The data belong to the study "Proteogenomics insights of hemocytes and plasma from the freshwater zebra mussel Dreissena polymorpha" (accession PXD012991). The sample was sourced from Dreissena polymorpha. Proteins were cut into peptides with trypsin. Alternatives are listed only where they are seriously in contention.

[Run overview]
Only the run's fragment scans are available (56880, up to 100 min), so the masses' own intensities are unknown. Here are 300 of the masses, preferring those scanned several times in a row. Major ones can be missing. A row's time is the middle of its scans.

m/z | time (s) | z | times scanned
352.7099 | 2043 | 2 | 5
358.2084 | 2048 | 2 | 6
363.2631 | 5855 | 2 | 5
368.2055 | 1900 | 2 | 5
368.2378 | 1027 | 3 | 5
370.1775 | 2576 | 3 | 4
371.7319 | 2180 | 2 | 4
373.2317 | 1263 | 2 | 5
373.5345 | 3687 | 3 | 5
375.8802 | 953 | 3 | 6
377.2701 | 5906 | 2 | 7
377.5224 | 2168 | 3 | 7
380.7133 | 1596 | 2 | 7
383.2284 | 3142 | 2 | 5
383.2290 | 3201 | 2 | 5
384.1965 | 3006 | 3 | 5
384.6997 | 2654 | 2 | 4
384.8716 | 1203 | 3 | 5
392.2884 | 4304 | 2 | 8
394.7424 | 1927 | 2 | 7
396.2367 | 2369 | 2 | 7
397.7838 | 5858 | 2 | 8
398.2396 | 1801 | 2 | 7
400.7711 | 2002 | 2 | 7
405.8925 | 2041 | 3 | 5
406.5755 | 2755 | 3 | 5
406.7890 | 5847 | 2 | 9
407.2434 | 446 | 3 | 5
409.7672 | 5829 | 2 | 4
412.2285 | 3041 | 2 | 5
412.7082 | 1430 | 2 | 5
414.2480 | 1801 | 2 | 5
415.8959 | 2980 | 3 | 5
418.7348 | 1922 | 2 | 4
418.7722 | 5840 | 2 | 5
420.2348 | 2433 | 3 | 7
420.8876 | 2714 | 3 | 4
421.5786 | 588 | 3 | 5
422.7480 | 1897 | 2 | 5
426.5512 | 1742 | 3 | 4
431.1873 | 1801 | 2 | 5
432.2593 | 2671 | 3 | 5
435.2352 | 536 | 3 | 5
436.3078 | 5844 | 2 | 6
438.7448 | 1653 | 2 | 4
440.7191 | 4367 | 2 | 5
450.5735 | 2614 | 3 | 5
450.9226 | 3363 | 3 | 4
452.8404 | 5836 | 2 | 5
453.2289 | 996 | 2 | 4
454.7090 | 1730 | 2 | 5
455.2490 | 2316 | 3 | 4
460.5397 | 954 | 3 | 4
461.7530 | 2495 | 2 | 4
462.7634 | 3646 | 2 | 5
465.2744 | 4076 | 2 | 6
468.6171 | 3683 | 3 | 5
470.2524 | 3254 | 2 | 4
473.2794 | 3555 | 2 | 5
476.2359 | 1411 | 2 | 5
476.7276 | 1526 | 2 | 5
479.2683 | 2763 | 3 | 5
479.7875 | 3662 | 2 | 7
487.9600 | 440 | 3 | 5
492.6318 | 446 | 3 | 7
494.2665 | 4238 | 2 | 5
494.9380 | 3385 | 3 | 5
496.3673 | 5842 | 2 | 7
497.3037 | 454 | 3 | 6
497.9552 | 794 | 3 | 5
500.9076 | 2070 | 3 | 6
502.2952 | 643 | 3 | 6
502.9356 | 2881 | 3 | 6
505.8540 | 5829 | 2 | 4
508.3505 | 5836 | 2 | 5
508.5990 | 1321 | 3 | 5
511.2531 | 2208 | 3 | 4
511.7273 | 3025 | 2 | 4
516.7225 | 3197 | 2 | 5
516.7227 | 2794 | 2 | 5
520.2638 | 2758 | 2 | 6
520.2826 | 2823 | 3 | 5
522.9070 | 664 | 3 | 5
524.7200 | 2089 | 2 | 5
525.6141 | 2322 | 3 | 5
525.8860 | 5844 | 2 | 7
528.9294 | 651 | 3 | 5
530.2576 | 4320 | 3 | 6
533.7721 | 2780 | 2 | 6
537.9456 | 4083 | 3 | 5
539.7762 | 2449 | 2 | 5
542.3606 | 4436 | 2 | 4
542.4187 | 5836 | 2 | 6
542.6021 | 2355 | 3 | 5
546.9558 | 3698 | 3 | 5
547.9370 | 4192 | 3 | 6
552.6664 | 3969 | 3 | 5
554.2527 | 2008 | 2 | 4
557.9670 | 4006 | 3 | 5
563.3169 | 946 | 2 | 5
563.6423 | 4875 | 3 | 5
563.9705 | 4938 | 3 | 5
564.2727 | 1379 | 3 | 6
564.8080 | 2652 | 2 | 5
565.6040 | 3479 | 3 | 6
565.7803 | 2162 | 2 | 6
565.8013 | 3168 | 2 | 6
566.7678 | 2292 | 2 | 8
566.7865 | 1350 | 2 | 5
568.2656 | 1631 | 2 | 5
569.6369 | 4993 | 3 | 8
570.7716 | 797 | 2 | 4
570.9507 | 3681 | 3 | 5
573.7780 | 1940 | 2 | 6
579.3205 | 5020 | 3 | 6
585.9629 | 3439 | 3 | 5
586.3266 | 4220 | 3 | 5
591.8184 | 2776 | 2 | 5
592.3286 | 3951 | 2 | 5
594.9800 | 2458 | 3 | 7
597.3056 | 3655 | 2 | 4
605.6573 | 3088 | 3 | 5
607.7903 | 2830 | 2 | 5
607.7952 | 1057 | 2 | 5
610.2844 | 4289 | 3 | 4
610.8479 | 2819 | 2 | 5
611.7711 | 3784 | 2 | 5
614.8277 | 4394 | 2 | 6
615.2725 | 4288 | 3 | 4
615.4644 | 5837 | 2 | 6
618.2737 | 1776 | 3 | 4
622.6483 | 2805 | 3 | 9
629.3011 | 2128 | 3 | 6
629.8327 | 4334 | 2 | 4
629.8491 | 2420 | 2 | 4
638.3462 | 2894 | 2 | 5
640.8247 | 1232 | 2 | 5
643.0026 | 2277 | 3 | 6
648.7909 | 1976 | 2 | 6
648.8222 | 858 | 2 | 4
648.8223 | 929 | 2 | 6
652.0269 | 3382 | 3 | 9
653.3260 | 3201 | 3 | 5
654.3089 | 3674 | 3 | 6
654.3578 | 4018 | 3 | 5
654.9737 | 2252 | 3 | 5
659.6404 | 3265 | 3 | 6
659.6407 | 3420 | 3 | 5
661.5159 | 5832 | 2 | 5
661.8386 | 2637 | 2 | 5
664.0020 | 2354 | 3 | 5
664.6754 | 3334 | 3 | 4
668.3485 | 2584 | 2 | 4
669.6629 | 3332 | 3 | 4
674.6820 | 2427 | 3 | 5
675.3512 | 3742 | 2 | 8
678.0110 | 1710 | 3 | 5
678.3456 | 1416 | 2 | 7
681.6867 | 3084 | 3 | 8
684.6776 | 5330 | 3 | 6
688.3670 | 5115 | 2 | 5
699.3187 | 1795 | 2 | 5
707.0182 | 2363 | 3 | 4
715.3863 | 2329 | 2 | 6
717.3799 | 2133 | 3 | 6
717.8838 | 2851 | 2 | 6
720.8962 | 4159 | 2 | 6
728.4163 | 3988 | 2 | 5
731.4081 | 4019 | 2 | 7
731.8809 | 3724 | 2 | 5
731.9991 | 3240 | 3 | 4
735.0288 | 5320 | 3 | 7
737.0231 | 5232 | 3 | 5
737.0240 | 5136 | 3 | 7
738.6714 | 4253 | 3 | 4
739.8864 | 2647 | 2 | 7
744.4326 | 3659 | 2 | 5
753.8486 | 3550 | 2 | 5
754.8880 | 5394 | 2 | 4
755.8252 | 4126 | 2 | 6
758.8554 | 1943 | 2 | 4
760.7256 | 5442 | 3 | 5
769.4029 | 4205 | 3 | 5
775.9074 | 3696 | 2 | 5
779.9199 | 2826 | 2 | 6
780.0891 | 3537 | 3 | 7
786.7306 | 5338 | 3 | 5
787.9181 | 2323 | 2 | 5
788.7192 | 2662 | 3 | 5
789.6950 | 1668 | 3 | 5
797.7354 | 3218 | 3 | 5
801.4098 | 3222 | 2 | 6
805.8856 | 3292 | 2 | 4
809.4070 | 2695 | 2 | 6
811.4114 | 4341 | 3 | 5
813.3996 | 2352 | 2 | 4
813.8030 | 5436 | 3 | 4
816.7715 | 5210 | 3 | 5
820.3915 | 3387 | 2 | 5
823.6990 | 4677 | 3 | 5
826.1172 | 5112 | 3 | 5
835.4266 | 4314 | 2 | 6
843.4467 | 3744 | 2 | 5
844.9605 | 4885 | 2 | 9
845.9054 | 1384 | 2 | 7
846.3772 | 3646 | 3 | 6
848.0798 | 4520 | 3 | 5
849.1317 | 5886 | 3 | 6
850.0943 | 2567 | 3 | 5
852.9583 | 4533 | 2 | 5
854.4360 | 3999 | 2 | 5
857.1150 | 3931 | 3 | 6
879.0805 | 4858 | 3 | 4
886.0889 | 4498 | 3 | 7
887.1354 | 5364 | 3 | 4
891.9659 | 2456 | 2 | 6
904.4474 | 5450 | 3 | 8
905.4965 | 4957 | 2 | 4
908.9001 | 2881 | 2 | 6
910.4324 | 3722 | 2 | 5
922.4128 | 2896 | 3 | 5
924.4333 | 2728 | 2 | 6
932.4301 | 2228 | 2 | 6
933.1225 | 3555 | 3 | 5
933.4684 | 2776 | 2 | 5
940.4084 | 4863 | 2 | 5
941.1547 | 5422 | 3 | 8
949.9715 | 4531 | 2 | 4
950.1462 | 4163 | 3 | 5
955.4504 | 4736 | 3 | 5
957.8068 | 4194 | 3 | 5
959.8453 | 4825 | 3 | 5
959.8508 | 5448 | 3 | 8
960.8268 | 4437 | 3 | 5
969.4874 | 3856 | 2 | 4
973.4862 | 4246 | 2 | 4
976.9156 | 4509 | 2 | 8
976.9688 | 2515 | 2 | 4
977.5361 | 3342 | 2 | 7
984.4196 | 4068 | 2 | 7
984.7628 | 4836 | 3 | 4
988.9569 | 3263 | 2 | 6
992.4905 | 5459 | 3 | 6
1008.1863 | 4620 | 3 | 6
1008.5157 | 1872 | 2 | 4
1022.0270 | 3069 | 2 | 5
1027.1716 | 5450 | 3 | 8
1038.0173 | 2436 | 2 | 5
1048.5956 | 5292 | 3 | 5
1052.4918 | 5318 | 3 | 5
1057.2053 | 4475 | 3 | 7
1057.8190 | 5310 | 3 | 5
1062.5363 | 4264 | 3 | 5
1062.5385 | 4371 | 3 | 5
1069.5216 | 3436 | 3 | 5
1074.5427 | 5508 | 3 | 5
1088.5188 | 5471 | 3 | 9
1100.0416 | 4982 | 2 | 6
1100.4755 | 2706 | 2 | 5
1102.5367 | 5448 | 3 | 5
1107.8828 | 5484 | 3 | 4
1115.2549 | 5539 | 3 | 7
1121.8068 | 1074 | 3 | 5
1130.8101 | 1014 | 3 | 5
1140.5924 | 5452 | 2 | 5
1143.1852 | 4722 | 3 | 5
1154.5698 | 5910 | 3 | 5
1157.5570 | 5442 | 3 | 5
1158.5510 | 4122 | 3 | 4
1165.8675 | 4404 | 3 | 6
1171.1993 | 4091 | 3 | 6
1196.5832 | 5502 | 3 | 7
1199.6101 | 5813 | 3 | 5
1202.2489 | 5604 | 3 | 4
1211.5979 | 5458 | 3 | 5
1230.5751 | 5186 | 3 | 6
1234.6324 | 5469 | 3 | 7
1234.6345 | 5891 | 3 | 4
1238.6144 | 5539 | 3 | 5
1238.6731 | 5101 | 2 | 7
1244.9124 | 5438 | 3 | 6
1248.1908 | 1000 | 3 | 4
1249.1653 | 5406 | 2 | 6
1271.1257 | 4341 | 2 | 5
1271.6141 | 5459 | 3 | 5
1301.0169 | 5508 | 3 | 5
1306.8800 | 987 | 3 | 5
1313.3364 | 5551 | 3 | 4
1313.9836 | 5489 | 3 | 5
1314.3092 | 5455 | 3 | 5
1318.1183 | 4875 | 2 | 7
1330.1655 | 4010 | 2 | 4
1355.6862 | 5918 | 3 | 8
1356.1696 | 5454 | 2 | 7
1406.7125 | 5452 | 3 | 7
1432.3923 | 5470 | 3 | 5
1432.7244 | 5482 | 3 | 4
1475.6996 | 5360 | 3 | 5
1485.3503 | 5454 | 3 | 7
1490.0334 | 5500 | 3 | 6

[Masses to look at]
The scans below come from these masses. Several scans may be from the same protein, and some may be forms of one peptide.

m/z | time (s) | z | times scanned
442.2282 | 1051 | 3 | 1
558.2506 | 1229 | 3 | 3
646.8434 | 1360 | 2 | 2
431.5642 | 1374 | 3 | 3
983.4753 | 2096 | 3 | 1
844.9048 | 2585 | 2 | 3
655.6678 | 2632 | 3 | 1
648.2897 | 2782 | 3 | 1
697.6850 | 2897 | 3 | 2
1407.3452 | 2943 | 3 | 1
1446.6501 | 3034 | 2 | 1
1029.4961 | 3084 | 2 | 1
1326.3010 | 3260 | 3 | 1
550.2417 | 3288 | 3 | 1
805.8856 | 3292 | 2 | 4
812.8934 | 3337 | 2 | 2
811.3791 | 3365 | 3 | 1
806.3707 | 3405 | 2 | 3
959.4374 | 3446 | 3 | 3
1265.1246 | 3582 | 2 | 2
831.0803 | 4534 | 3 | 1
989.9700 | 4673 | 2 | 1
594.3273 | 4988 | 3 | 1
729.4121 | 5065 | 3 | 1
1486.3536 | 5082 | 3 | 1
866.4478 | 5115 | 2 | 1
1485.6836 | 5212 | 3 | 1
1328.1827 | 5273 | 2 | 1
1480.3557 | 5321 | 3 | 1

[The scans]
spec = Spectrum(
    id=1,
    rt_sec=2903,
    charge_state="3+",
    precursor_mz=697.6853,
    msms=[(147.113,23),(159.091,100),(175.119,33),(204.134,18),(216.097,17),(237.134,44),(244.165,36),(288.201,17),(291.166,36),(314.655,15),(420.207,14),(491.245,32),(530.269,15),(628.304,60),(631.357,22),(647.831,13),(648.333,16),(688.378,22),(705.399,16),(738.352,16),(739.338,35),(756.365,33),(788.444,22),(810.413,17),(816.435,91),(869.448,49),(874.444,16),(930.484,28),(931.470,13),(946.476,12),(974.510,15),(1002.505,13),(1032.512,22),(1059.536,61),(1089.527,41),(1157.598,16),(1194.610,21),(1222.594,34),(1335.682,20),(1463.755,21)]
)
Annotation: 147.113 [y1] | 204.134 [y2] | 291.166 [y3] | 420.207 [y4] | 491.245 [y5] | 628.304 [y6] | 314.655 [y6++] | 756.365 [y7] | 869.448 [y8] | 1032.512 [y9] | 1089.527 [y10] | 631.357 [b5] | 688.378 [b6] | 816.435 [b7] | 1002.505 [b8] | 1059.536 [b9] | 530.269 [b9++] | 1222.594 [b10] | 1335.682 [b11] | 1463.755 [b12] | 738.352 [y7-H2O] | 739.338 [y7-NH3] | 788.444 [a7] | 1194.610 [a10] | 159.091 [imm. W]
Peptide: FVRVEGQWGYIQHAESGK [very strong, 99%]
Source protein: Uncharacterized protein (DPMN_089093, A0A9D4KVR5)

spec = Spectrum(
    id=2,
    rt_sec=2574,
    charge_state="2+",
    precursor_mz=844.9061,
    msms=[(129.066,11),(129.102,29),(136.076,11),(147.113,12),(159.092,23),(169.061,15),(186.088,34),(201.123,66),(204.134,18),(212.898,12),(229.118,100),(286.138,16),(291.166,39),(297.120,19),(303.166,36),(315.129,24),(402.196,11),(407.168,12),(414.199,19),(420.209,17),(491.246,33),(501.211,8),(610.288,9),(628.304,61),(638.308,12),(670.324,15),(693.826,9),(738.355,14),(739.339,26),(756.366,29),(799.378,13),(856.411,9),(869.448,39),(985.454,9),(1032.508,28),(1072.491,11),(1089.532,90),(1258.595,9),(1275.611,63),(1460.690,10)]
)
Relative to scan 1, this peptide measures about 402.24 Da lighter. Recurring here: that scan's y3, y4, y5, y6, y7, y8, y9 and y10. Shifted by that mass: that scan's b5 to 229.118 (b2 here), b6 to 286.138 (b3 here), b7 to 414.199 (b4 here).
Annotation: 147.113 [y1] | 204.134 [y2] | 291.166 [y3] | 420.209 [y4] | 491.246 [y5] | 628.304 [y6] | 756.366 [y7] | 869.448 [y8] | 1032.508 [y9] | 1089.532 [y10] | 1275.611 [y11] | 638.308 [y11++] | 1460.690 [y13] | 229.118 [b2] | 286.138 [b3] | 414.199 [b4] | 129.102 [y1-H2O] | 402.196 [y4-H2O] | 610.288 [y6-H2O] | 738.355 [y7-H2O] | 739.339 [y7-NH3] | 1258.595 [y11-NH3] | 693.826 [y12-NH3++] | 201.123 [a2] | 186.088 [int(GQ)] | 297.120 [int(EGQ-H2O)] | 315.129 [int(EGQ)] | 407.168 [int(WGY)] | 501.211 [int(EGQW)] | 136.076 [imm. Y] | 159.092 [imm. W]
Peptide: VEGQWGYIQHAESGK [very strong, 99%]
Source protein: Uncharacterized protein (DPMN_089093, A0A9D4KVR5)

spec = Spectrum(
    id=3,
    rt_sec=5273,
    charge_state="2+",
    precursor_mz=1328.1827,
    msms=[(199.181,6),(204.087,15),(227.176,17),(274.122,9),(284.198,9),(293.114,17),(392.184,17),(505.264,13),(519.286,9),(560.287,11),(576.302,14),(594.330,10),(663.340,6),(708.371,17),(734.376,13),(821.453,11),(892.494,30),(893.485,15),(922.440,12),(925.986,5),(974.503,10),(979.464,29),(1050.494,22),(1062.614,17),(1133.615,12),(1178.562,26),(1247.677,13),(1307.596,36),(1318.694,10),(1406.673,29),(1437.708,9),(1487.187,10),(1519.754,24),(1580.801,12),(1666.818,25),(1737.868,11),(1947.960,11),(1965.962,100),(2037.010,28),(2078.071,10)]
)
Annotation: 663.340 [y6] | 734.376 [y7] | 922.440 [y9] | 979.464 [y10] | 1050.494 [y11] | 1178.562 [y12] | 1307.596 [y13] | 1406.673 [y14] | 1519.754 [y15] | 1666.818 [y16] | 1737.868 [y17] | 1965.962 [y19] | 2037.010 [y20] | 227.176 [b2] | 519.286 [b4] | 1947.960 [y19-H2O] | 199.181 [a2] | 293.114 [int(YE)] | 392.184 [int(YEV)] | 505.264 [int(LYEV)] | 560.287 [int(PMAFL)]
Peptide: LLYEVAPMAFLVEQAGGMATTGTQR as its M+1 isotope [strong, 90%]
Source protein: Fructose-1,6-bisphosphatase isozyme 2 (DPMN_109708, A0A9D4QM95)

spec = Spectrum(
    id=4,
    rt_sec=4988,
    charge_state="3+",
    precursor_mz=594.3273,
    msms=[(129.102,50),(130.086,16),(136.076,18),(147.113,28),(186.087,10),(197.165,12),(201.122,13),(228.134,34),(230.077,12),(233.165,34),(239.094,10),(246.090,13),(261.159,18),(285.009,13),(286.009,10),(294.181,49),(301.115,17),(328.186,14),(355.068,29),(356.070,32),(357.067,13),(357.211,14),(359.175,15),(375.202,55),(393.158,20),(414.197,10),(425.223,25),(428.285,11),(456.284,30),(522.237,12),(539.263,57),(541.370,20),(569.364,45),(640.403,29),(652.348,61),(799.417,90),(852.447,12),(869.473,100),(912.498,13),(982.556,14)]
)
Annotation: 147.113 [y1] | 294.181 [y2] | 425.223 [y3] | 539.263 [y4] | 652.348 [y5] | 799.417 [y6] | 912.498 [y7] | 357.211 [b3] | 456.284 [b4] | 569.364 [b5] | 640.403 [b6] | 869.473 [b8] | 982.556 [b9] | 129.102 [y1-H2O] | 130.086 [y1-NH3] | 522.237 [y4-NH3] | 852.447 [b8-NH3] | 428.285 [a4] | 541.370 [a5] | 186.087 [int(AN)] | 228.134 [int(IN)] | 230.077 [int(ND)] | 233.165 [int(LF-CO)] | 246.090 [int(NM)] | 261.159 [int(LF)] | 301.115 [int(AND)] | 328.186 [int(LDV)] | 359.175 [int(INM)] | 375.202 [int(FIN)] | 393.158 [int(NMF)] | 414.197 [int(LAND)]
Peptide: KLDVLANDLFINMFK [very strong, 99%]
Source protein: Fructose-1,6-bisphosphatase isozyme 2 (DPMN_109708, A0A9D4QM95)

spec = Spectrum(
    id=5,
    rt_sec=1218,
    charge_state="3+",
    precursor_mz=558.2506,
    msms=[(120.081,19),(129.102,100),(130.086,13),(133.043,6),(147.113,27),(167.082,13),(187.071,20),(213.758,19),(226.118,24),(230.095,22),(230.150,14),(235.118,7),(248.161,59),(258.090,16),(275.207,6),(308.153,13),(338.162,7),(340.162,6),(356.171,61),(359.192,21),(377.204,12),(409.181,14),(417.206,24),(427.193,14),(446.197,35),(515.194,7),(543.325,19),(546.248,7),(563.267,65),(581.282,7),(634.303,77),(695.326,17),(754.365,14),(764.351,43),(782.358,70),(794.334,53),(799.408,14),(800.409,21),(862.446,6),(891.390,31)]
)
Annotation: 147.113 [y1] | 248.161 [y2] | 377.204 [y3] | 563.267 [y5] | 634.303 [y6] | 794.334 [y7] | 891.390 [y8] | 446.197 [y8++] | 356.171 [b3] | 581.282 [b5] | 695.326 [b7] | 782.358 [b8] | 129.102 [y1-H2O] | 130.086 [y1-NH3] | 230.150 [y2-H2O] | 359.192 [y3-H2O] | 338.162 [b3-H2O] | 764.351 [b8-H2O] | 754.365 [a8] | 187.071 [int(GE)] | 226.118 [int(PQ)] | 230.095 [int(PC[Carbamidomethyl]-CO)] | 235.118 [int(HP)] | 258.090 [int(PC[Carbamidomethyl])] | 340.162 [int(PQGG)] | 427.193 [int(PQGGS)] | 515.194 [int(PC[Carbamidomethyl]AGE)] | 120.081 [imm. F] | 133.043 [imm. C(cam)]
Peptide: FAHPQGGSPC[Carbamidomethyl]AGEETK [very strong, 99%]
Source protein: Uncharacterized protein (DPMN_089093, A0A9D4KVR5)

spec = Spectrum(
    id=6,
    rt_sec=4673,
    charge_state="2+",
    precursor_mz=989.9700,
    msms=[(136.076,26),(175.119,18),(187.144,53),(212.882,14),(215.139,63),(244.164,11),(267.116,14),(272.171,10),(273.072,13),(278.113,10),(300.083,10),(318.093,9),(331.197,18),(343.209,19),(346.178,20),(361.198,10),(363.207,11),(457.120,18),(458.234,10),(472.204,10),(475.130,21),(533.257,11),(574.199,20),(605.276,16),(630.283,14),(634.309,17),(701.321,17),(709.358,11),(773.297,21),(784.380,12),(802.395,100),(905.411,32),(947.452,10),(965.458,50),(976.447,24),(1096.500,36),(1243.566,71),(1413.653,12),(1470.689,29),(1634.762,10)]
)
Annotation: 244.164 [y2] | 331.197 [y3] | 533.257 [y5] | 634.309 [y6] | 802.395 [y8] | 965.458 [y9] | 1096.500 [y10] | 1243.566 [y11] | 1413.653 [y13] | 1470.689 [y14] | 215.139 [b2] | 346.178 [b3] | 784.380 [y8-H2O] | 947.452 [y9-H2O] | 605.276 [b6-H2O] | 187.144 [a2] | 278.113 [int(YGG)] | 472.204 [int(PATSD)] | 136.076 [imm. Y]
Peptide: TIMYGGIFMYPATSDSPK [very strong, 99%]
Source protein: Fructose-1,6-bisphosphatase isozyme 2 (DPMN_109708, A0A9D4QM95)

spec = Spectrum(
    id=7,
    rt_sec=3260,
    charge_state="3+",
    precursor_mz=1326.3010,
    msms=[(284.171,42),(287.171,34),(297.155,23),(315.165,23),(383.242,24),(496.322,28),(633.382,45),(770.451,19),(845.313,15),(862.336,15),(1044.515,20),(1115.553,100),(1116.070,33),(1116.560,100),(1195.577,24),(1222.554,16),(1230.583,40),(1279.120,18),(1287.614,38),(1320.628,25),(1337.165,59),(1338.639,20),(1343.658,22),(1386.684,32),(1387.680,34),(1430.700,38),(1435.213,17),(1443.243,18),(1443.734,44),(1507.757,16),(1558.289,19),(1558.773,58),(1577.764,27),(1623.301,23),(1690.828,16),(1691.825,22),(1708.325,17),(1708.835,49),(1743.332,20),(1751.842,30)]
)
Annotation: 284.171 [y2] | 383.242 [y3] | 496.322 [y4] | 633.382 [y5] | 770.451 [y6] | 1044.515 [y8] | 1115.553 [y9] | 1230.583 [y10] | 1343.658 [y11] | 1430.700 [y12] | 1577.764 [y13] | 1690.828 [y14] | 1116.070 [y19++] | 1287.614 [y22++] | 1337.165 [y23++] | 1386.684 [y24++] | 1443.243 [y25++] | 1507.757 [y26++] | 1558.289 [y27++] | 1708.325 [y30++] | 1751.842 [y31++] | 315.165 [b4] | 862.336 [b9] | 1279.120 [y22-NH3++] | 1743.332 [y31-NH3++] | 297.155 [b4-H2O] | 845.313 [b9-NH3] | 287.171 [a4] | 1320.628 [prec-NH3+++] | 1116.560 [y9 M+1] | 1443.734 [y25++ M+1] | 1691.825 [y14 M+1] | 1708.835 [y30++ M+1]
Peptide: GGSLC[Carbamidomethyl]SGNETELVVNNDRQQGALFSLDAC[Carbamidomethyl]NHHLVHK [very strong, 99%]
Source protein: Uncharacterized protein (DPMN_089093, A0A9D4KVR5)

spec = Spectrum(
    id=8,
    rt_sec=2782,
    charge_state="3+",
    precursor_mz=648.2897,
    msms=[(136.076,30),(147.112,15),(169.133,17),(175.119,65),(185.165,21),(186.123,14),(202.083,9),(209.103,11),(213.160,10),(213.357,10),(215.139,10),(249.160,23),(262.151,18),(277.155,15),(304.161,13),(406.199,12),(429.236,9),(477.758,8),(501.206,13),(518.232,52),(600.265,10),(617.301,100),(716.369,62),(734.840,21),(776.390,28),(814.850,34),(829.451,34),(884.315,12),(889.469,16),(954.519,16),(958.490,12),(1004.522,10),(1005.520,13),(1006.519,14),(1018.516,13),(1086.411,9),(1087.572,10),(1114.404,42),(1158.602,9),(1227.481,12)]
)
Annotation: 175.119 [y1] | 518.232 [y4] | 617.301 [y5] | 716.369 [y6] | 829.451 [y7] | 958.490 [y8] | 734.840 [y13++] | 814.850 [y14++] | 202.083 [b3] | 884.315 [b9] | 1114.404 [b11] | 1227.481 [b12] | 501.206 [y4-NH3] | 600.265 [y5-NH3] | 1086.411 [a11] | 185.165 [int(LV-CO)] | 213.160 [int(LV)]
Peptide: GGSLC[Carbamidomethyl]SGNETELVVNNDR with a sodium ion in place of a proton (+21.982 Da) (unlocalised) [strong, 90%]
Source protein: Uncharacterized protein (DPMN_089093, A0A9D4KVR5)

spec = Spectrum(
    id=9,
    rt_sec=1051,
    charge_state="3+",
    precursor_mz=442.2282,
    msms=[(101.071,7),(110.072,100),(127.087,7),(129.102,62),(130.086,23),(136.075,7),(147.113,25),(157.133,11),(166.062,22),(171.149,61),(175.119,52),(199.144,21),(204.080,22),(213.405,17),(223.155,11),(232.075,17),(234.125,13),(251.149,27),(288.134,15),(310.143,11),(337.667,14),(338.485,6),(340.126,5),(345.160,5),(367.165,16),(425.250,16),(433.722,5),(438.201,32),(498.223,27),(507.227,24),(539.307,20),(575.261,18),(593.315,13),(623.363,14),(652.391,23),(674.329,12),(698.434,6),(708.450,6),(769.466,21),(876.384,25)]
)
Annotation: 147.113 [y1] | 310.143 [y2] | 367.165 [y3] | 438.201 [y4] | 575.261 [y5] | 288.134 [y5++] | 674.329 [y6] | 337.667 [y6++] | 876.384 [y8] | 507.227 [y9++] | 338.485 [y9+++] | 199.144 [b2] | 129.102 [y1-H2O] | 130.086 [y1-NH3] | 498.223 [y9-H2O++] | 171.149 [a2] | 223.155 [int(LH-CO)] | 251.149 [int(LH)] | 340.126 [int(HSD)] | 110.072 [imm. H]
Peptide: VVLHSDVHAGM[Dioxidation]K [strong, 90%]
Source protein: Uncharacterized protein (DPMN_089093, A0A9D4KVR5)

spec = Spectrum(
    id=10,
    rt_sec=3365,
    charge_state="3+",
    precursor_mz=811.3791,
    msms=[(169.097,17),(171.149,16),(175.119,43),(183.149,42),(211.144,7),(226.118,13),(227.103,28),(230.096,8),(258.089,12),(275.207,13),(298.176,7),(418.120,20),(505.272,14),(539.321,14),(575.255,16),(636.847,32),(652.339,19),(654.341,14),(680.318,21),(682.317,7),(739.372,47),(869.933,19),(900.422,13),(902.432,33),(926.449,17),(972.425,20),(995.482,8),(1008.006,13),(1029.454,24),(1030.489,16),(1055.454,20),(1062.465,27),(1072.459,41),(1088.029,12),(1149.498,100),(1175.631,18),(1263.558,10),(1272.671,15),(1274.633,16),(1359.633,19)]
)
Annotation: 275.207 [y2] | 539.321 [y4] | 654.341 [y5] | 869.933 [y15++] | 1008.006 [y17++] | 1088.029 [y18++] | 258.089 [b2] | 418.120 [b3] | 230.096 [a2]
Peptide: C[Carbamidomethyl]PC[Carbamidomethyl]YLGSRDDVQDVIDTYKK [strong, 90%]
Source protein: Fructose-1,6-bisphosphatase isozyme 2 (DPMN_109708, A0A9D4QM95)

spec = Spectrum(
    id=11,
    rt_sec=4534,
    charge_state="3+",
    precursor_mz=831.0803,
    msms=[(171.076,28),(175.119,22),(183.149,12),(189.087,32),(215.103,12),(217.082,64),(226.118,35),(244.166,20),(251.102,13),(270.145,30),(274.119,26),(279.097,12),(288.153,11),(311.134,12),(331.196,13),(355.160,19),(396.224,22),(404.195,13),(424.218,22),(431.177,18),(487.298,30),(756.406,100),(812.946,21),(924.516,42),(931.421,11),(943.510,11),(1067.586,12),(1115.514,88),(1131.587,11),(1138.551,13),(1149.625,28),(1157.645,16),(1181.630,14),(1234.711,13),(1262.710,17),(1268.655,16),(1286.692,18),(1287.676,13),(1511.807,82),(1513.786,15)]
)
Annotation: 244.166 [y2] | 331.196 [y3] | 943.510 [y8] | 1157.645 [y10] | 1286.692 [y11] | 1511.807 [y13] | 756.406 [y13++] | 812.946 [y14++] | 217.082 [b2] | 431.177 [b4] | 189.087 [a2] | 288.153 [a3] | 215.103 [int(DV)] | 226.118 [int(PQ)] | 251.102 [int(YS)] | 274.119 [int(SW)] | 279.097 [int(DY)] | 355.160 [int(PQE)]
Peptide: TDVDYSWLPQETLQEINKSPK [strong, 90%]
Source protein: Translocon-associated protein subunit alpha (DPMN_173065, A0A9D4IFR1)

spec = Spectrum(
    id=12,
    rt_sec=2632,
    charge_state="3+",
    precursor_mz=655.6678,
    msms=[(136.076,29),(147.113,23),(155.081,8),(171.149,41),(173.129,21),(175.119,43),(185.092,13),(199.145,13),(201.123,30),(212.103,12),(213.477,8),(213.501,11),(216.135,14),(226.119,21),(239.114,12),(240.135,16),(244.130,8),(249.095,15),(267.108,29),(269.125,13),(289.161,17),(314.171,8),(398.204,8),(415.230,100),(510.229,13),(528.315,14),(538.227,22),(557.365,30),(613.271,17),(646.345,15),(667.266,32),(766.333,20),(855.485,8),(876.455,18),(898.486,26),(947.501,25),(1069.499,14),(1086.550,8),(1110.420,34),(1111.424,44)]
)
Annotation: 147.113 [y1] | 415.230 [y4] | 528.315 [y5] | 855.485 [y8] | 267.108 [b2] | 538.227 [b5] | 667.266 [b6] | 766.333 [b7] | 613.271 [b11++] | 244.130 [y2-NH3] | 398.204 [y4-NH3] | 249.095 [b2-H2O] | 239.114 [a2] | 510.229 [a5] | 269.125 [int(PGN)]
Peptide: HEDGVEVSEKDVLLPGNK [very strong, 99%]
Source protein: Fructose-1,6-bisphosphatase isozyme 2 (DPMN_109708, A0A9D4QM95)

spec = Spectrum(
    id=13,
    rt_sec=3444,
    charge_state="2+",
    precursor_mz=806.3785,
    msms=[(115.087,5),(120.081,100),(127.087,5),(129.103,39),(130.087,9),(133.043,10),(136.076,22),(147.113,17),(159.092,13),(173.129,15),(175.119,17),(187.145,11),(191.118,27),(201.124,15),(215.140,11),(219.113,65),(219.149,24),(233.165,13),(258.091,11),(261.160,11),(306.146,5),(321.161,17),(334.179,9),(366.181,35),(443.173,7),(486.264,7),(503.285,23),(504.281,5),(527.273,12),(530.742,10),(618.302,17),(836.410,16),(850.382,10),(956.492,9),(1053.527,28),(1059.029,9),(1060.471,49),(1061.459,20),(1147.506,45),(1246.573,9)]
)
Annotation: 147.113 [y1] | 503.285 [y4] | 618.302 [y5] | 1060.471 [y9] | 530.742 [y9++] | 1147.506 [y10] | 1246.573 [y11] | 219.113 [b2] | 366.181 [b3] | 129.103 [y1-H2O] | 130.087 [y1-NH3] | 191.118 [a2] | 258.091 [int(PC[Carbamidomethyl])] | 334.179 [int(FVS)] | 443.173 [int(PC[Carbamidomethyl]NA)] | 120.081 [imm. F] | 133.043 [imm. C(cam)]
Peptide: FAFVSPC[Carbamidomethyl]NAN[Deamidated]QEVK [strong, 95%]
Source protein: Uncharacterized protein (DPMN_089093, A0A9D4KVR5)

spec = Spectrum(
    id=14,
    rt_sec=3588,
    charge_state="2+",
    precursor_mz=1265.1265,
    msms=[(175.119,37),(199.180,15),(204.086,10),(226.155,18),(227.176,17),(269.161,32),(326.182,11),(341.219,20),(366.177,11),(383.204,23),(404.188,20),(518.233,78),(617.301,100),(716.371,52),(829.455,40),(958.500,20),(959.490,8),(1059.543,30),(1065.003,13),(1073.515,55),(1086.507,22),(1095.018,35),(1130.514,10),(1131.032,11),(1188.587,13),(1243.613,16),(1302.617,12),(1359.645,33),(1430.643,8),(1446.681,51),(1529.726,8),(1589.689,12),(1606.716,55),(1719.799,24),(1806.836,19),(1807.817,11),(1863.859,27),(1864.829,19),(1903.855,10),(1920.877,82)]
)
Compared with scan 8, this peptide measures about 586.39 Da heavier. Recurring here: that scan's y1, y4, y5, y6, y7 and y8.
Annotation: 175.119 [y1] | 404.188 [y3] | 518.233 [y4] | 617.301 [y5] | 716.371 [y6] | 829.455 [y7] | 958.500 [y8] | 1059.543 [y9] | 1188.587 [y10] | 1359.645 [y12] | 1446.681 [y13] | 1606.716 [y14] | 1719.799 [y15] | 1806.836 [y16] | 1863.859 [y17] | 1920.877 [y18] | 1095.018 [y20++] | 227.176 [b2] | 341.219 [b3] | 1589.689 [y14-NH3] | 1903.855 [y18-NH3] | 1086.507 [y20-NH3++] | 199.180 [a2] | 269.161 [int(PK[Carbamyl])] | 326.182 [int(PK[Carbamyl]G)] | 383.204 [int(NPK[Carbamyl])]
Peptide: IINPK[Carbamyl]GGSLC[Carbamidomethyl]SGNETELVVNNDR [strong, 90%]
Source protein: Uncharacterized protein (DPMN_089093, A0A9D4KVR5)

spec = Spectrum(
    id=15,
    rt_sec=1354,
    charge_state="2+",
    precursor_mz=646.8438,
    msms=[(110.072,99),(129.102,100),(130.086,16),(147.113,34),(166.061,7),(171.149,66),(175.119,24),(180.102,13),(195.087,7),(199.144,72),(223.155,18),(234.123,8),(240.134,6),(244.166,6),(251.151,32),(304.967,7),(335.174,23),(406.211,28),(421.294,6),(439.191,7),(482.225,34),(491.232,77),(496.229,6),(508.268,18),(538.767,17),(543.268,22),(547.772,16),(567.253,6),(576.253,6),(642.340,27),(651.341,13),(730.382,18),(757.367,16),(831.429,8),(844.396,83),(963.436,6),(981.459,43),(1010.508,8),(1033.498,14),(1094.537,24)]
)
Compared with scan 9, the neutral mass is about 31.99 Da lighter. Shared peaks include that scan's b2 and y1. Moved by the same mass: scan 9's y3 to 335.174, y4 to 406.211, y5 to 543.268, y6 to 642.340, y8 to 844.396.
Annotation: 147.113 [y1] | 335.174 [y3] | 406.211 [y4] | 543.268 [y5] | 642.340 [y6] | 757.367 [y7] | 844.396 [y8] | 981.459 [y9] | 491.232 [y9++] | 1094.537 [y10] | 547.772 [y10++] | 199.144 [b2] | 651.341 [b6] | 508.268 [b10++] | 129.102 [y1-H2O] | 130.086 [y1-NH3] | 963.436 [y9-H2O] | 482.225 [y9-H2O++] | 538.767 [y10-H2O++] | 171.149 [a2] | 223.155 [int(LH-CO)] | 251.151 [int(LH)] | 439.191 [int(HSDV)] | 110.072 [imm. H]
Peptide: VVLHSDVHAGMK [very strong, 99%]
Source protein: Uncharacterized protein (DPMN_089093, A0A9D4KVR5)

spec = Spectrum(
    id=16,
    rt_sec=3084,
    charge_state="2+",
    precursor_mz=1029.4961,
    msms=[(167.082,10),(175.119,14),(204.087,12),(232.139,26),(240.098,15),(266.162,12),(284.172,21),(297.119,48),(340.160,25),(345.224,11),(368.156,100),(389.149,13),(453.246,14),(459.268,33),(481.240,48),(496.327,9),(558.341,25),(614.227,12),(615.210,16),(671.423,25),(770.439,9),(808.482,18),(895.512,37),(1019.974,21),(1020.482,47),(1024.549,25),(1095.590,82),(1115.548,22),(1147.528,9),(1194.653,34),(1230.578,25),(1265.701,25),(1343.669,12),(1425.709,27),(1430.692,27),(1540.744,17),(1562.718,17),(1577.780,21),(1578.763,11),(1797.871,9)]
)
Relative to scan 7, this peptide measures about 1918.90 Da lighter. Recurring here: scan 7's y2, y4, y6, y9, y10, y11, y12 and y13.
Annotation: 284.172 [y2] | 496.327 [y4] | 770.439 [y6] | 1115.548 [y9] | 1230.578 [y10] | 1343.669 [y11] | 1430.692 [y12] | 1577.780 [y13] | 240.098 [b2] | 297.119 [b3] | 368.156 [b4] | 481.240 [b5] | 266.162 [y2-H2O] | 340.160 [a4] | 453.246 [a5]
Peptide: [Gln->pyro-Glu]-QQGALFSLDAC[Carbamidomethyl]NHHLVHK [strong, 90%]
Source protein: Uncharacterized protein (DPMN_089093, A0A9D4KVR5)
Probable co-eluting peptide: QMEQDC[Carbamidomethyl]AVAESHLVNIGR, charge 2, m/z 1028.98; its peaks: 175.119 [y1] | 232.139 [y2] | 345.224 [y3] | 389.149 [b3] | 459.268 [y4] | 671.423 [y6] | 808.482 [y7] | 895.512 [y8] | 1024.549 [y9] | 1095.590 [y10] | 1194.653 [y11] | 1265.701 [y12] | 1540.744 [y14]

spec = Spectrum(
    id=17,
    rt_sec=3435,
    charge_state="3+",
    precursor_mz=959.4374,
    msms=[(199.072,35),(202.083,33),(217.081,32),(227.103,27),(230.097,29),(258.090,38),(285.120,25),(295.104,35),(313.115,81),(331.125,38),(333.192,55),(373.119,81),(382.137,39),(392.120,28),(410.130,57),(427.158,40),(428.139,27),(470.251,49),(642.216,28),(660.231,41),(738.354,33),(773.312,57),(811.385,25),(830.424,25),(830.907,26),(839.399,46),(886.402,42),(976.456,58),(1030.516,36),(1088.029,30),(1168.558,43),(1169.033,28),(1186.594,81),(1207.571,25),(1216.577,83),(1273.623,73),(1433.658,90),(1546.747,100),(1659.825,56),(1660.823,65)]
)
Annotation: 333.192 [y2] | 470.251 [y3] | 738.354 [y5] | 839.399 [y6] | 976.456 [y7] | 1186.594 [y9] | 1273.623 [y10] | 1433.658 [y11] | 1546.747 [y12] | 1659.825 [y13] | 830.424 [y13++] | 1030.516 [y17++] | 1088.029 [y18++] | 1216.577 [y20++] | 202.083 [b3] | 331.125 [b4] | 1207.571 [y20-H2O++] | 313.115 [b4-H2O] | 427.158 [b5-H2O] | 428.139 [b5-NH3] | 199.072 [int(SE-H2O)] | 217.081 [int(SE)] | 230.097 [int(PC[Carbamidomethyl]-CO)] | 258.090 [int(PC[Carbamidomethyl])] | 373.119 [int(PC[Carbamidomethyl]D)] | 660.231 [int(PC[Carbamidomethyl]DGTE)] | 1660.823 [y13 M+1]
Peptide: GGSENPC[Carbamidomethyl]DGTEIILC[Carbamidomethyl]SPIHTHMHWK [very strong, 99%]
Source protein: Uncharacterized protein (DPMN_089093, A0A9D4KVR5)

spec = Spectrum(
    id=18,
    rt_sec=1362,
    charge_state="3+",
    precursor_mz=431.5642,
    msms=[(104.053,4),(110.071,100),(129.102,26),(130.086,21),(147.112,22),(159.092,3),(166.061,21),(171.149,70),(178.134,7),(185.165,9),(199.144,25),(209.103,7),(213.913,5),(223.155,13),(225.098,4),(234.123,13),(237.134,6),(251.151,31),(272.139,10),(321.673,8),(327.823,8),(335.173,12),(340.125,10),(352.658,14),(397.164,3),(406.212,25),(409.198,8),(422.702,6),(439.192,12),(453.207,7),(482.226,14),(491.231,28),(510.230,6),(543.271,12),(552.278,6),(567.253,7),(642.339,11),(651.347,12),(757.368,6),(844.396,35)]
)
Same neutral mass as scan 15, in a different charge state and at about the same time. Recurring here: that scan's y1, y3, y4, y5, y6, y7, y8 and y9++.
Annotation: 147.112 [y1] | 335.173 [y3] | 406.212 [y4] | 543.271 [y5] | 272.139 [y5++] | 642.339 [y6] | 321.673 [y6++] | 757.368 [y7] | 844.396 [y8] | 422.702 [y8++] | 491.231 [y9++] | 327.823 [y9+++] | 199.144 [b2] | 651.347 [b6] | 129.102 [y1-H2O] | 130.086 [y1-NH3] | 482.226 [y9-H2O++] | 171.149 [a2] | 209.103 [int(HA)] | 223.155 [int(LH-CO)] | 225.098 [int(HS)] | 237.134 [int(VH)] | 251.151 [int(LH)] | 340.125 [int(HSD)] | 397.164 [int(HAGM)] | 439.192 [int(HSDV)] | 453.207 [int(LHSD)] | 104.053 [imm. M] | 110.071 [imm. H]
Peptide: VVLHSDVHAGMK [very strong, 99%]
Source protein: Uncharacterized protein (DPMN_089093, A0A9D4KVR5)

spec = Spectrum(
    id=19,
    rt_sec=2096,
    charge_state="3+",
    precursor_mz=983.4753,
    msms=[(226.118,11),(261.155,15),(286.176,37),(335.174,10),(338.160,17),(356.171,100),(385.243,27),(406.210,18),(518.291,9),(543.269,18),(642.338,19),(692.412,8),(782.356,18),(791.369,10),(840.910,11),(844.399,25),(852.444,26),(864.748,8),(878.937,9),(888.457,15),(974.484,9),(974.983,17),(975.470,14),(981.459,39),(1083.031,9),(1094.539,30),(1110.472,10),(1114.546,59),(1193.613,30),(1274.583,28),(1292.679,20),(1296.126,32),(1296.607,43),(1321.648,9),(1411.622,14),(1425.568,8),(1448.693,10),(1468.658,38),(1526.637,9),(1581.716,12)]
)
Annotation: 335.174 [y3] | 406.210 [y4] | 543.269 [y5] | 642.338 [y6] | 844.399 [y8] | 981.459 [y9] | 1094.539 [y10] | 1193.613 [y11] | 1292.679 [y12] | 1083.031 [y20++] | 1296.126 [y25++] | 356.171 [b3] | 782.356 [b8] | 1110.472 [b11] | 1425.568 [b14] | 1526.637 [b15] | 338.160 [b3-H2O] | 974.484 [b19-H2O++] | 226.118 [int(PQ)] | 974.983 [b19-H2O++ M+1]
Peptide: FAHPQGGSPC[Carbamidomethyl]AGEETKVVLHSDVHAGMK as its M+2 isotope [very strong, 99%]
Source protein: Uncharacterized protein (DPMN_089093, A0A9D4KVR5)

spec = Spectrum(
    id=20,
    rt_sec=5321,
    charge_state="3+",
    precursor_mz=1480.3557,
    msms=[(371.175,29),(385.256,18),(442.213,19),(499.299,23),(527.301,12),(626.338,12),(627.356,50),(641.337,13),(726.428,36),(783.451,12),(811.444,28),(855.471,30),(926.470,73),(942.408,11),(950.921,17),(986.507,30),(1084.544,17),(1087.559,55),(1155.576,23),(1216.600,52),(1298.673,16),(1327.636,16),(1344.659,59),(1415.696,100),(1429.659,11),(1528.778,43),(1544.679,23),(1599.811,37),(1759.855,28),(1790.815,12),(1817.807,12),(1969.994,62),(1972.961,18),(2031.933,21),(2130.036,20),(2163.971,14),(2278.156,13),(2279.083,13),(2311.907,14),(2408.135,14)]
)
Annotation: 385.256 [y3] | 499.299 [y4] | 627.356 [y5] | 726.428 [y6] | 855.471 [y7] | 986.507 [y8] | 1087.559 [y9] | 1216.600 [y10] | 1344.659 [y11] | 1415.696 [y12] | 1528.778 [y13] | 1599.811 [y14] | 1759.855 [y15] | 1969.994 [y17] | 2130.036 [y18] | 2408.135 [y20] | 527.301 [b4] | 641.337 [b5] | 811.444 [b7] | 926.470 [b8] | 1084.544 [b10] | 1155.576 [b11] | 1429.659 [b13] | 1544.679 [b14] | 1817.807 [b16] | 2031.933 [b18] | 1327.636 [y11-NH3] | 950.921 [b17-H2O++] | 783.451 [a7] | 371.175 [int(C[Carbamidomethyl]PL)] | 442.213 [int(PLC[Carbamidomethyl]A)] | 626.338 [int(PLC[Carbamidomethyl]ALA)]
Peptide: IREQNGIDGTAC[Carbamidomethyl]NDC[Carbamidomethyl]LTIMFC[Carbamidomethyl]PLC[Carbamidomethyl]ALAQETMEVQNIPR [very strong, 99%]
Source protein: Uncharacterized protein (DPMN_188358, A0A9D4I9V3)

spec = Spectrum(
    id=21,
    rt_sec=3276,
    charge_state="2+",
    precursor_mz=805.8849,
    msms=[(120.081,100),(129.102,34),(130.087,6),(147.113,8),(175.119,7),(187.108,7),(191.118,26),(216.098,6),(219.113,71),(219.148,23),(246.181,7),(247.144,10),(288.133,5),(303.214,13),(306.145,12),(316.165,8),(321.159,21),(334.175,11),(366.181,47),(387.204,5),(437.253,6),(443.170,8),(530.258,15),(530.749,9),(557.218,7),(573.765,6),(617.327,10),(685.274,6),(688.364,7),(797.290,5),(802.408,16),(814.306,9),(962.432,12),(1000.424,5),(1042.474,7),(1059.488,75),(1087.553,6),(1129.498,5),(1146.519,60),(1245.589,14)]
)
Relative to scan 13, this peptide measures about 0.99 Da lighter. Shared peaks include scan 13's b2, b3 and y1. Shifted by that mass: that scan's y5 to 617.327, y9 to 1059.488, y10 to 1146.519, y11 to 1245.589.
Annotation: 147.113 [y1] | 246.181 [y2] | 617.327 [y5] | 688.364 [y6] | 802.408 [y7] | 962.432 [y8] | 1059.488 [y9] | 1146.519 [y10] | 573.765 [y10++] | 1245.589 [y11] | 219.113 [b2] | 366.181 [b3] | 129.102 [y1-H2O] | 130.087 [y1-NH3] | 1129.498 [y10-NH3] | 191.118 [a2] | 187.108 [int(VS)] | 219.148 [int(FV-CO)] | 247.144 [int(FV)] | 316.165 [int(FVS-H2O)] | 334.175 [int(FVS)] | 443.170 [int(PC[Carbamidomethyl]NA)] | 685.274 [int(PC[Carbamidomethyl]NANQ)] | 120.081 [imm. F]
Peptide: FAFVSPC[Carbamidomethyl]NANQEVK [very strong, 99%]
Source protein: Uncharacterized protein (DPMN_089093, A0A9D4KVR5)

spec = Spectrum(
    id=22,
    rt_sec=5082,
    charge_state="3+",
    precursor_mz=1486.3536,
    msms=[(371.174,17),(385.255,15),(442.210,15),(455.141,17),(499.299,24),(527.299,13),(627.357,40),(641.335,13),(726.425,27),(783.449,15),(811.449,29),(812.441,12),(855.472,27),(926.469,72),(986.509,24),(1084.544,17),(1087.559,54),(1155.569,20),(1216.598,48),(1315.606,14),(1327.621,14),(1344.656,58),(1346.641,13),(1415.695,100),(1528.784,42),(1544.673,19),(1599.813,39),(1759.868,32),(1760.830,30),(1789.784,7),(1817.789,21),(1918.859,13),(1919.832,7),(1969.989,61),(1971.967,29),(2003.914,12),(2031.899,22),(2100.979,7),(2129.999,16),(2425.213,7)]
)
Annotation: 385.255 [y3] | 499.299 [y4] | 627.357 [y5] | 726.425 [y6] | 855.472 [y7] | 986.509 [y8] | 1087.559 [y9] | 1216.598 [y10] | 1344.656 [y11] | 1415.695 [y12] | 1528.784 [y13] | 1599.813 [y14] | 1759.868 [y15] | 1969.989 [y17] | 2129.999 [y18] | 527.299 [b4] | 641.335 [b5] | 811.449 [b7] | 926.469 [b8] | 1084.544 [b10] | 1155.569 [b11] | 1315.606 [b12] | 1544.673 [b14] | 1817.789 [b16] | 1918.859 [b17] | 2031.899 [b18] | 1327.621 [y11-NH3] | 783.449 [a7] | 1789.784 [a16] | 371.174 [int(C[Carbamidomethyl]PL)] | 442.210 [int(PLC[Carbamidomethyl]A)] | 455.141 [int(M[Oxidation]FC[Carbamidomethyl])]
Peptide: IREQNGIDGTAC[Carbamidomethyl]NDC[Carbamidomethyl]LTIM[Oxidation]FC[Carbamidomethyl]PLC[Carbamidomethyl]ALAQETMEVQNIPR as its M+2 isotope [very strong, 99%]
Source protein: Uncharacterized protein (DPMN_188358, A0A9D4I9V3)

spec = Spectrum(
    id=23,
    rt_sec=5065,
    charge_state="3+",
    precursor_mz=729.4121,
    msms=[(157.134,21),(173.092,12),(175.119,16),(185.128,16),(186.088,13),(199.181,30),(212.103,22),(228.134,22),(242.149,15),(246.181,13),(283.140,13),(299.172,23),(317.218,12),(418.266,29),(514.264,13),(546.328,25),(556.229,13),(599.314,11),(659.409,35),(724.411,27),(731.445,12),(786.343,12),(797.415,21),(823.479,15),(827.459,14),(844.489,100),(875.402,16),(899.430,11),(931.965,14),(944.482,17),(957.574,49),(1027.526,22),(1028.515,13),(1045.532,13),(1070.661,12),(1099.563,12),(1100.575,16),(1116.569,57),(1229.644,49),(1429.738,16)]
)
Annotation: 246.181 [y2] | 317.218 [y3] | 418.266 [y4] | 546.328 [y5] | 659.409 [y6] | 844.489 [y8] | 957.574 [y9] | 1070.661 [y10] | 797.415 [b8] | 944.482 [b9] | 1045.532 [b10] | 1116.569 [b11] | 1229.644 [b12] | 827.459 [y8-NH3] | 1027.526 [b10-H2O] | 514.264 [b10-H2O++] | 157.134 [int(AL-CO)] | 173.092 [int(AT)] | 185.128 [int(AL)] | 186.088 [int(NA)] | 212.103 [int(PN)] | 228.134 [int(IN)] | 242.149 [int(LQ)] | 283.140 [int(PNA)] | 299.172 [int(INA)]
Peptide: KLPNATGDFTALINALQTAVK [very strong, 99%]
Source protein: Fructose-1,6-bisphosphatase isozyme 2 (DPMN_109708, A0A9D4QM95)

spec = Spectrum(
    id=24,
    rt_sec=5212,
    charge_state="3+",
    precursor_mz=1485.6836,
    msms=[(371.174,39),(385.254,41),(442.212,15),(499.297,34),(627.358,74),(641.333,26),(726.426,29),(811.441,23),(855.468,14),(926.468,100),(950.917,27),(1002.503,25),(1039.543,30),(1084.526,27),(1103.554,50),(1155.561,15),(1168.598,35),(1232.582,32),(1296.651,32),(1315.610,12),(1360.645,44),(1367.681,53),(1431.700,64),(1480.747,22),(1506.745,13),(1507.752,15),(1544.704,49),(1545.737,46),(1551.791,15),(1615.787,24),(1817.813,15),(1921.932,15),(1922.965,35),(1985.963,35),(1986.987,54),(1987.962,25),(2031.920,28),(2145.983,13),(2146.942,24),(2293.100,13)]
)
Compared with scan 20, this peptide measures about 15.98 Da heavier. The peaks in common include scan 20's b14, b16, b18, y3, y4, y5, y6 and y7. Shifted by that mass: scan 20's y8 to 1002.503, y9 to 1103.554, y10 to 1232.582, y11 to 1360.645, y12 to 1431.700.
Annotation: 385.254 [y3] | 499.297 [y4] | 627.358 [y5] | 726.426 [y6] | 855.468 [y7] | 1002.503 [y8] | 1103.554 [y9] | 1232.582 [y10] | 1360.645 [y11] | 1431.700 [y12] | 1615.787 [y14] | 1985.963 [y17] | 2145.983 [y18] | 2293.100 [y19] | 641.333 [b5] | 811.441 [b7] | 926.468 [b8] | 1084.526 [b10] | 1155.561 [b11] | 1315.610 [b12] | 1544.704 [b14] | 1817.813 [b16] | 2031.920 [b18] | 1168.598 [y10-CH4SO] | 1296.651 [y11-CH4SO] | 1367.681 [y23-NH3++] | 950.917 [b17-H2O++] | 371.174 [int(C[Carbamidomethyl]PL)] | 442.212 [int(PLC[Carbamidomethyl]A)]
Peptide: IREQNGIDGTAC[Carbamidomethyl]NDC[Carbamidomethyl]LTIMFC[Carbamidomethyl]PLC[Carbamidomethyl]ALAQETM[Oxidation]EVQNIPR [very strong, 99%]
Source protein: Uncharacterized protein (DPMN_188358, A0A9D4I9V3)

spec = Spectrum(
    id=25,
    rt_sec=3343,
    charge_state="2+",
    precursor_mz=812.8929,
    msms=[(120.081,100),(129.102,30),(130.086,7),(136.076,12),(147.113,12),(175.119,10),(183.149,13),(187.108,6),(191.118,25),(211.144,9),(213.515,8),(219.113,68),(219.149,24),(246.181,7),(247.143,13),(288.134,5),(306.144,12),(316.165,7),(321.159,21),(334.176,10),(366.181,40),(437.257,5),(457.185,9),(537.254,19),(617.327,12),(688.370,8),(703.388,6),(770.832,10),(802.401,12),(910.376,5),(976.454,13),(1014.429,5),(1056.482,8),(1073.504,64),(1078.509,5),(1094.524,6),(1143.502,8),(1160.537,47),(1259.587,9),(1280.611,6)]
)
Relative to scan 21, the neutral mass is about 14.02 Da heavier. The peaks in common include scan 21's b2, b3, y1, y2, y5, y6 and y7. Moved by the same mass: that scan's y8 to 976.454, y9 to 1073.504, y10 to 1160.537.
Annotation: 147.113 [y1] | 246.181 [y2] | 617.327 [y5] | 688.370 [y6] | 802.401 [y7] | 976.454 [y8] | 1073.504 [y9] | 537.254 [y9++] | 1160.537 [y10] | 219.113 [b2] | 366.181 [b3] | 129.102 [y1-H2O] | 130.086 [y1-NH3] | 1056.482 [y9-NH3] | 1143.502 [y10-NH3] | 191.118 [a2] | 187.108 [int(VS)] | 219.149 [int(FV-CO)] | 247.143 [int(FV)] | 316.165 [int(FVS-H2O)] | 334.176 [int(FVS)] | 457.185 [int(PC[Propionamide]NA)] | 120.081 [imm. F]
Peptide: FAFVSPC[Propionamide]NANQEVK [strong, 90%]
Source protein: Uncharacterized protein (DPMN_089093, A0A9D4KVR5)

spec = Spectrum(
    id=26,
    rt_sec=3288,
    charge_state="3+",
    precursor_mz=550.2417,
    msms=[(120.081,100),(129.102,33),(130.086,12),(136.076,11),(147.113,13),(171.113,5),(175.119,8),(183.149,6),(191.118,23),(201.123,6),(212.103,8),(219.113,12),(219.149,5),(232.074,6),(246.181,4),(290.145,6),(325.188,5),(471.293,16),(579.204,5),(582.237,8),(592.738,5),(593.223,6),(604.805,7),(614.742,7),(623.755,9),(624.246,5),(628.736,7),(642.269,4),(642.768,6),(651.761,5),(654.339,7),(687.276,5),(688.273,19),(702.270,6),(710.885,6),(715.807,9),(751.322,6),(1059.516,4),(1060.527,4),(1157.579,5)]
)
Annotation: 147.113 [y1] | 246.181 [y2] | 592.738 [y10++] | 642.269 [y11++] | 715.807 [y12++] | 751.322 [y13++] | 219.113 [b2] | 129.102 [y1-H2O] | 130.086 [y1-NH3] | 191.118 [a2] | 120.081 [imm. F] | 642.768 [y11++ M+1]
Peptide: FAFVSPC[Carbamidomethyl]NANQEVK and a calcium ion in place of two protons (+37.947 Da), position not fixed by the fragments [weak, 40%]; or something unlisted [weak, 60%]
Source protein: Uncharacterized protein (DPMN_089093, A0A9D4KVR5), if the peptide is right

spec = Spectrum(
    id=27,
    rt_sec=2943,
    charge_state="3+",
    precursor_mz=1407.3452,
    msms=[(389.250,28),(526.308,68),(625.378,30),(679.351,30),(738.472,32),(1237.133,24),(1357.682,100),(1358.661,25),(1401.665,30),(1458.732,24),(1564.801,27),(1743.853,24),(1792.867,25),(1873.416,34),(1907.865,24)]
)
Annotation: 389.250 [y4] | 526.308 [y5] | 625.378 [y6] | 738.472 [y7] | 1357.682 [y12] | 679.351 [y12++] | 1237.133 [y22++] | 1458.732 [y26++] | 1564.801 [y28++] | 1873.416 [y34++] | 1792.867 [y32-NH3++] | 1907.865 [b35-NH3++] | 1401.665 [prec-NH3+++]
Peptide: GGSLC[Carbamidomethyl]SGNETELVVNN[Deamidated]DRQQGALFSLDAC[Carbamidomethyl]NHHLVHKGGK [very weak, 20%]; or GGSLC[Carbamidomethyl]SGNETELVVN[Deamidated]NDRQQGALFSLDAC[Carbamidomethyl]NHHLVHKGGK [very weak, 15%]; or GGSLC[Carbamidomethyl]SGNETELVVNNDRQQGALFSLDAC[Carbamidomethyl]NHHLVHKGGK as its M+1 isotope [very weak, 15%]; or GGSLC[Carbamidomethyl]SGN[Deamidated]ETELVVNNDRQQGALFSLDAC[Carbamidomethyl]NHHLVHKGGK [very weak, 5%]; or something unlisted [weak, 45%]
A deamidated peptide is hard to tell from a heavier isotope of the unmodified one.
Source protein: Uncharacterized protein (DPMN_089093, A0A9D4KVR5), if the peptide is right

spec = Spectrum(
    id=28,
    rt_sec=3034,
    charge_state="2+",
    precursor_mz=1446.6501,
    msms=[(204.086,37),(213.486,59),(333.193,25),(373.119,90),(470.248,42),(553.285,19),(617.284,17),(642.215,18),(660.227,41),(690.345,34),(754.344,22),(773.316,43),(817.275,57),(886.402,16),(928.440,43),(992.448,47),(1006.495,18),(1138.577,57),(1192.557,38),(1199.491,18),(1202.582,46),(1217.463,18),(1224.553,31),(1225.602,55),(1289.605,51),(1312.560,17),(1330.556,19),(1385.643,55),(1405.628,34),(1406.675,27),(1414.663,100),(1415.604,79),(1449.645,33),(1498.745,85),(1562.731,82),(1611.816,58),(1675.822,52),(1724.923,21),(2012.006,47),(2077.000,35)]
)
Against scan 17, this peptide measures about 16.00 Da heavier. Recurring here: scan 17's y2 and y3. Shifted by that mass: scan 17's y5 to 754.344, y7 to 992.448, y9 to 1202.582, y10 to 1289.605, y11 to 1449.645.
Annotation: 333.193 [y2] | 470.248 [y3] | 617.284 [y4] | 754.344 [y5] | 992.448 [y7] | 1202.582 [y9] | 1289.605 [y10] | 1449.645 [y11] | 1562.731 [y12] | 1675.822 [y13] | 1224.553 [y20++] | 817.275 [b8] | 1217.463 [b12] | 1330.556 [b13] | 553.285 [y4-CH4SO] | 690.345 [y5-CH4SO] | 1385.643 [y11-CH4SO] | 1611.816 [y13-CH4SO] | 2012.006 [y17-CH4SO] | 1192.557 [y20-CH4SO++] | 1312.560 [b13-H2O] | 373.119 [int(PC[Carbamidomethyl]D)] | 660.227 [int(PC[Carbamidomethyl]DGTE)]
Peptide: GGSENPC[Carbamidomethyl]DGTEIILC[Carbamidomethyl]SPIHTHM[Oxidation]HWK [very strong, 99%]
Source protein: Uncharacterized protein (DPMN_089093, A0A9D4KVR5)

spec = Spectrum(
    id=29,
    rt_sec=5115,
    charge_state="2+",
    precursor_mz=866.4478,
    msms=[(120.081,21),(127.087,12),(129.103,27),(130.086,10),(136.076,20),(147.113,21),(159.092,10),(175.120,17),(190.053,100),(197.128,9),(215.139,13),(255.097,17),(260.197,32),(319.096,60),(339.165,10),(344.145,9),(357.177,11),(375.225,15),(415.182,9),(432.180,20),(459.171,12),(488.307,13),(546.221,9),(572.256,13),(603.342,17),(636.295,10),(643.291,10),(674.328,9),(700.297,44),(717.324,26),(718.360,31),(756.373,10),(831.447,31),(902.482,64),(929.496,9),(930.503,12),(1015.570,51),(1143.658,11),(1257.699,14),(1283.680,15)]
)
Annotation: nothing assigned
Peptide: no confident match

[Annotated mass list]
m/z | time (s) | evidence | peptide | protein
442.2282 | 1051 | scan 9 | VVLHSDVHAGM[Dioxidation]K | Uncharacterized protein (A0A9D4KVR5)
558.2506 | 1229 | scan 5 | FAHPQGGSPC[Carbamidomethyl]AGEETK | Uncharacterized protein (A0A9D4KVR5)
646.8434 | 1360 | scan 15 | VVLHSDVHAGMK | Uncharacterized protein (A0A9D4KVR5)
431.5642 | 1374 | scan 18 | VVLHSDVHAGMK | Uncharacterized protein (A0A9D4KVR5)
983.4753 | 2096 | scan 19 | FAHPQGGSPC[Carbamidomethyl]AGEETKVVLHSDVHAGMK as its M+2 isotope | Uncharacterized protein (A0A9D4KVR5)
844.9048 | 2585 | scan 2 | VEGQWGYIQHAESGK | Uncharacterized protein (A0A9D4KVR5)
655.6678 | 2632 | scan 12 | HEDGVEVSEKDVLLPGNK | Fructose-1,6-bisphosphatase isozyme 2 (A0A9D4QM95)
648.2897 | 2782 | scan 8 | GGSLC[Carbamidomethyl]SGNETELVVNNDR with a sodium ion in place of a proton (+21.982 Da) (unlocalised) | Uncharacterized protein (A0A9D4KVR5)
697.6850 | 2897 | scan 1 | FVRVEGQWGYIQHAESGK | Uncharacterized protein (A0A9D4KVR5)
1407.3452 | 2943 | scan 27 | GGSLC[Carbamidomethyl]SGNETELVVNN[Deamidated]DRQQGALFSLDAC[Carbamidomethyl]NHHLVHKGGK (only a guess) | Uncharacterized protein (A0A9D4KVR5), if the peptide is right
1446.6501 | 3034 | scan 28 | GGSENPC[Carbamidomethyl]DGTEIILC[Carbamidomethyl]SPIHTHM[Oxidation]HWK | Uncharacterized protein (A0A9D4KVR5)
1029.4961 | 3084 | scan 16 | [Gln->pyro-Glu]-QQGALFSLDAC[Carbamidomethyl]NHHLVHK | Uncharacterized protein (A0A9D4KVR5)
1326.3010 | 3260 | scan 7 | GGSLC[Carbamidomethyl]SGNETELVVNNDRQQGALFSLDAC[Carbamidomethyl]NHHLVHK | Uncharacterized protein (A0A9D4KVR5)
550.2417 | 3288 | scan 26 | FAFVSPC[Carbamidomethyl]NANQEVK + a calcium ion in place of two protons (+37.947 Da) (site open) (only a guess) | Uncharacterized protein (A0A9D4KVR5), if the peptide is right
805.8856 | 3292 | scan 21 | FAFVSPC[Carbamidomethyl]NANQEVK | Uncharacterized protein (A0A9D4KVR5)
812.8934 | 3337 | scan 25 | FAFVSPC[Propionamide]NANQEVK | Uncharacterized protein (A0A9D4KVR5)
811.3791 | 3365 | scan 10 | C[Carbamidomethyl]PC[Carbamidomethyl]YLGSRDDVQDVIDTYKK | Fructose-1,6-bisphosphatase isozyme 2 (A0A9D4QM95)
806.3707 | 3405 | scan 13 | FAFVSPC[Carbamidomethyl]NAN[Deamidated]QEVK | Uncharacterized protein (A0A9D4KVR5)
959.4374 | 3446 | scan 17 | GGSENPC[Carbamidomethyl]DGTEIILC[Carbamidomethyl]SPIHTHMHWK | Uncharacterized protein (A0A9D4KVR5)
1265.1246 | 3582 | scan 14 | IINPK[Carbamyl]GGSLC[Carbamidomethyl]SGNETELVVNNDR | Uncharacterized protein (A0A9D4KVR5)
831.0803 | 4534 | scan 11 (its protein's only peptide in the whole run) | TDVDYSWLPQETLQEINKSPK | Translocon-associated protein subunit alpha (A0A9D4IFR1) (rests on one peptide)
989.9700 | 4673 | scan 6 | TIMYGGIFMYPATSDSPK | Fructose-1,6-bisphosphatase isozyme 2 (A0A9D4QM95)
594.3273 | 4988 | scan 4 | KLDVLANDLFINMFK | Fructose-1,6-bisphosphatase isozyme 2 (A0A9D4QM95)
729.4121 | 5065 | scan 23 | KLPNATGDFTALINALQTAVK | Fructose-1,6-bisphosphatase isozyme 2 (A0A9D4QM95)
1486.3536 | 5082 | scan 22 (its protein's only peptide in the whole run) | IREQNGIDGTAC[Carbamidomethyl]NDC[Carbamidomethyl]LTIM[Oxidation]FC[Carbamidomethyl]PLC[Carbamidomethyl]ALAQETMEVQNIPR as its M+2 isotope | Uncharacterized protein (A0A9D4I9V3) (rests on one peptide)
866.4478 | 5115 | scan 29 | unlabelled | -
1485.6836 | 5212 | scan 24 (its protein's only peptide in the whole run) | IREQNGIDGTAC[Carbamidomethyl]NDC[Carbamidomethyl]LTIMFC[Carbamidomethyl]PLC[Carbamidomethyl]ALAQETM[Oxidation]EVQNIPR | Uncharacterized protein (A0A9D4I9V3) (rests on one peptide)
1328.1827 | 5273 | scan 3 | LLYEVAPMAFLVEQAGGMATTGTQR as its M+1 isotope | Fructose-1,6-bisphosphatase isozyme 2 (A0A9D4QM95)
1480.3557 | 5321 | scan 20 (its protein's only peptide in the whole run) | IREQNGIDGTAC[Carbamidomethyl]NDC[Carbamidomethyl]LTIMFC[Carbamidomethyl]PLC[Carbamidomethyl]ALAQETMEVQNIPR | Uncharacterized protein (A0A9D4I9V3) (rests on one peptide)

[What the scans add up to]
- Scans 1, 2, 5, 7, 8, 9, 13, 14, 15, 16, 17, 18, 19, 21, 25 and 28: 11 peptides of Uncharacterized protein (DPMN_089093, A0A9D4KVR5). These scans cover residues 20-103 and 107-148 of its 150 residues. Scans 26 and 27 may belong here too.
- Scans 3, 4, 6, 10, 12 and 23: 6 peptides of Fructose-1,6-bisphosphatase isozyme 2 (DPMN_109708, A0A9D4QM95). These scans cover residues 27-47, 77-91, 146-163, 259-276, 281-305 and 318-337 of its 340 residues.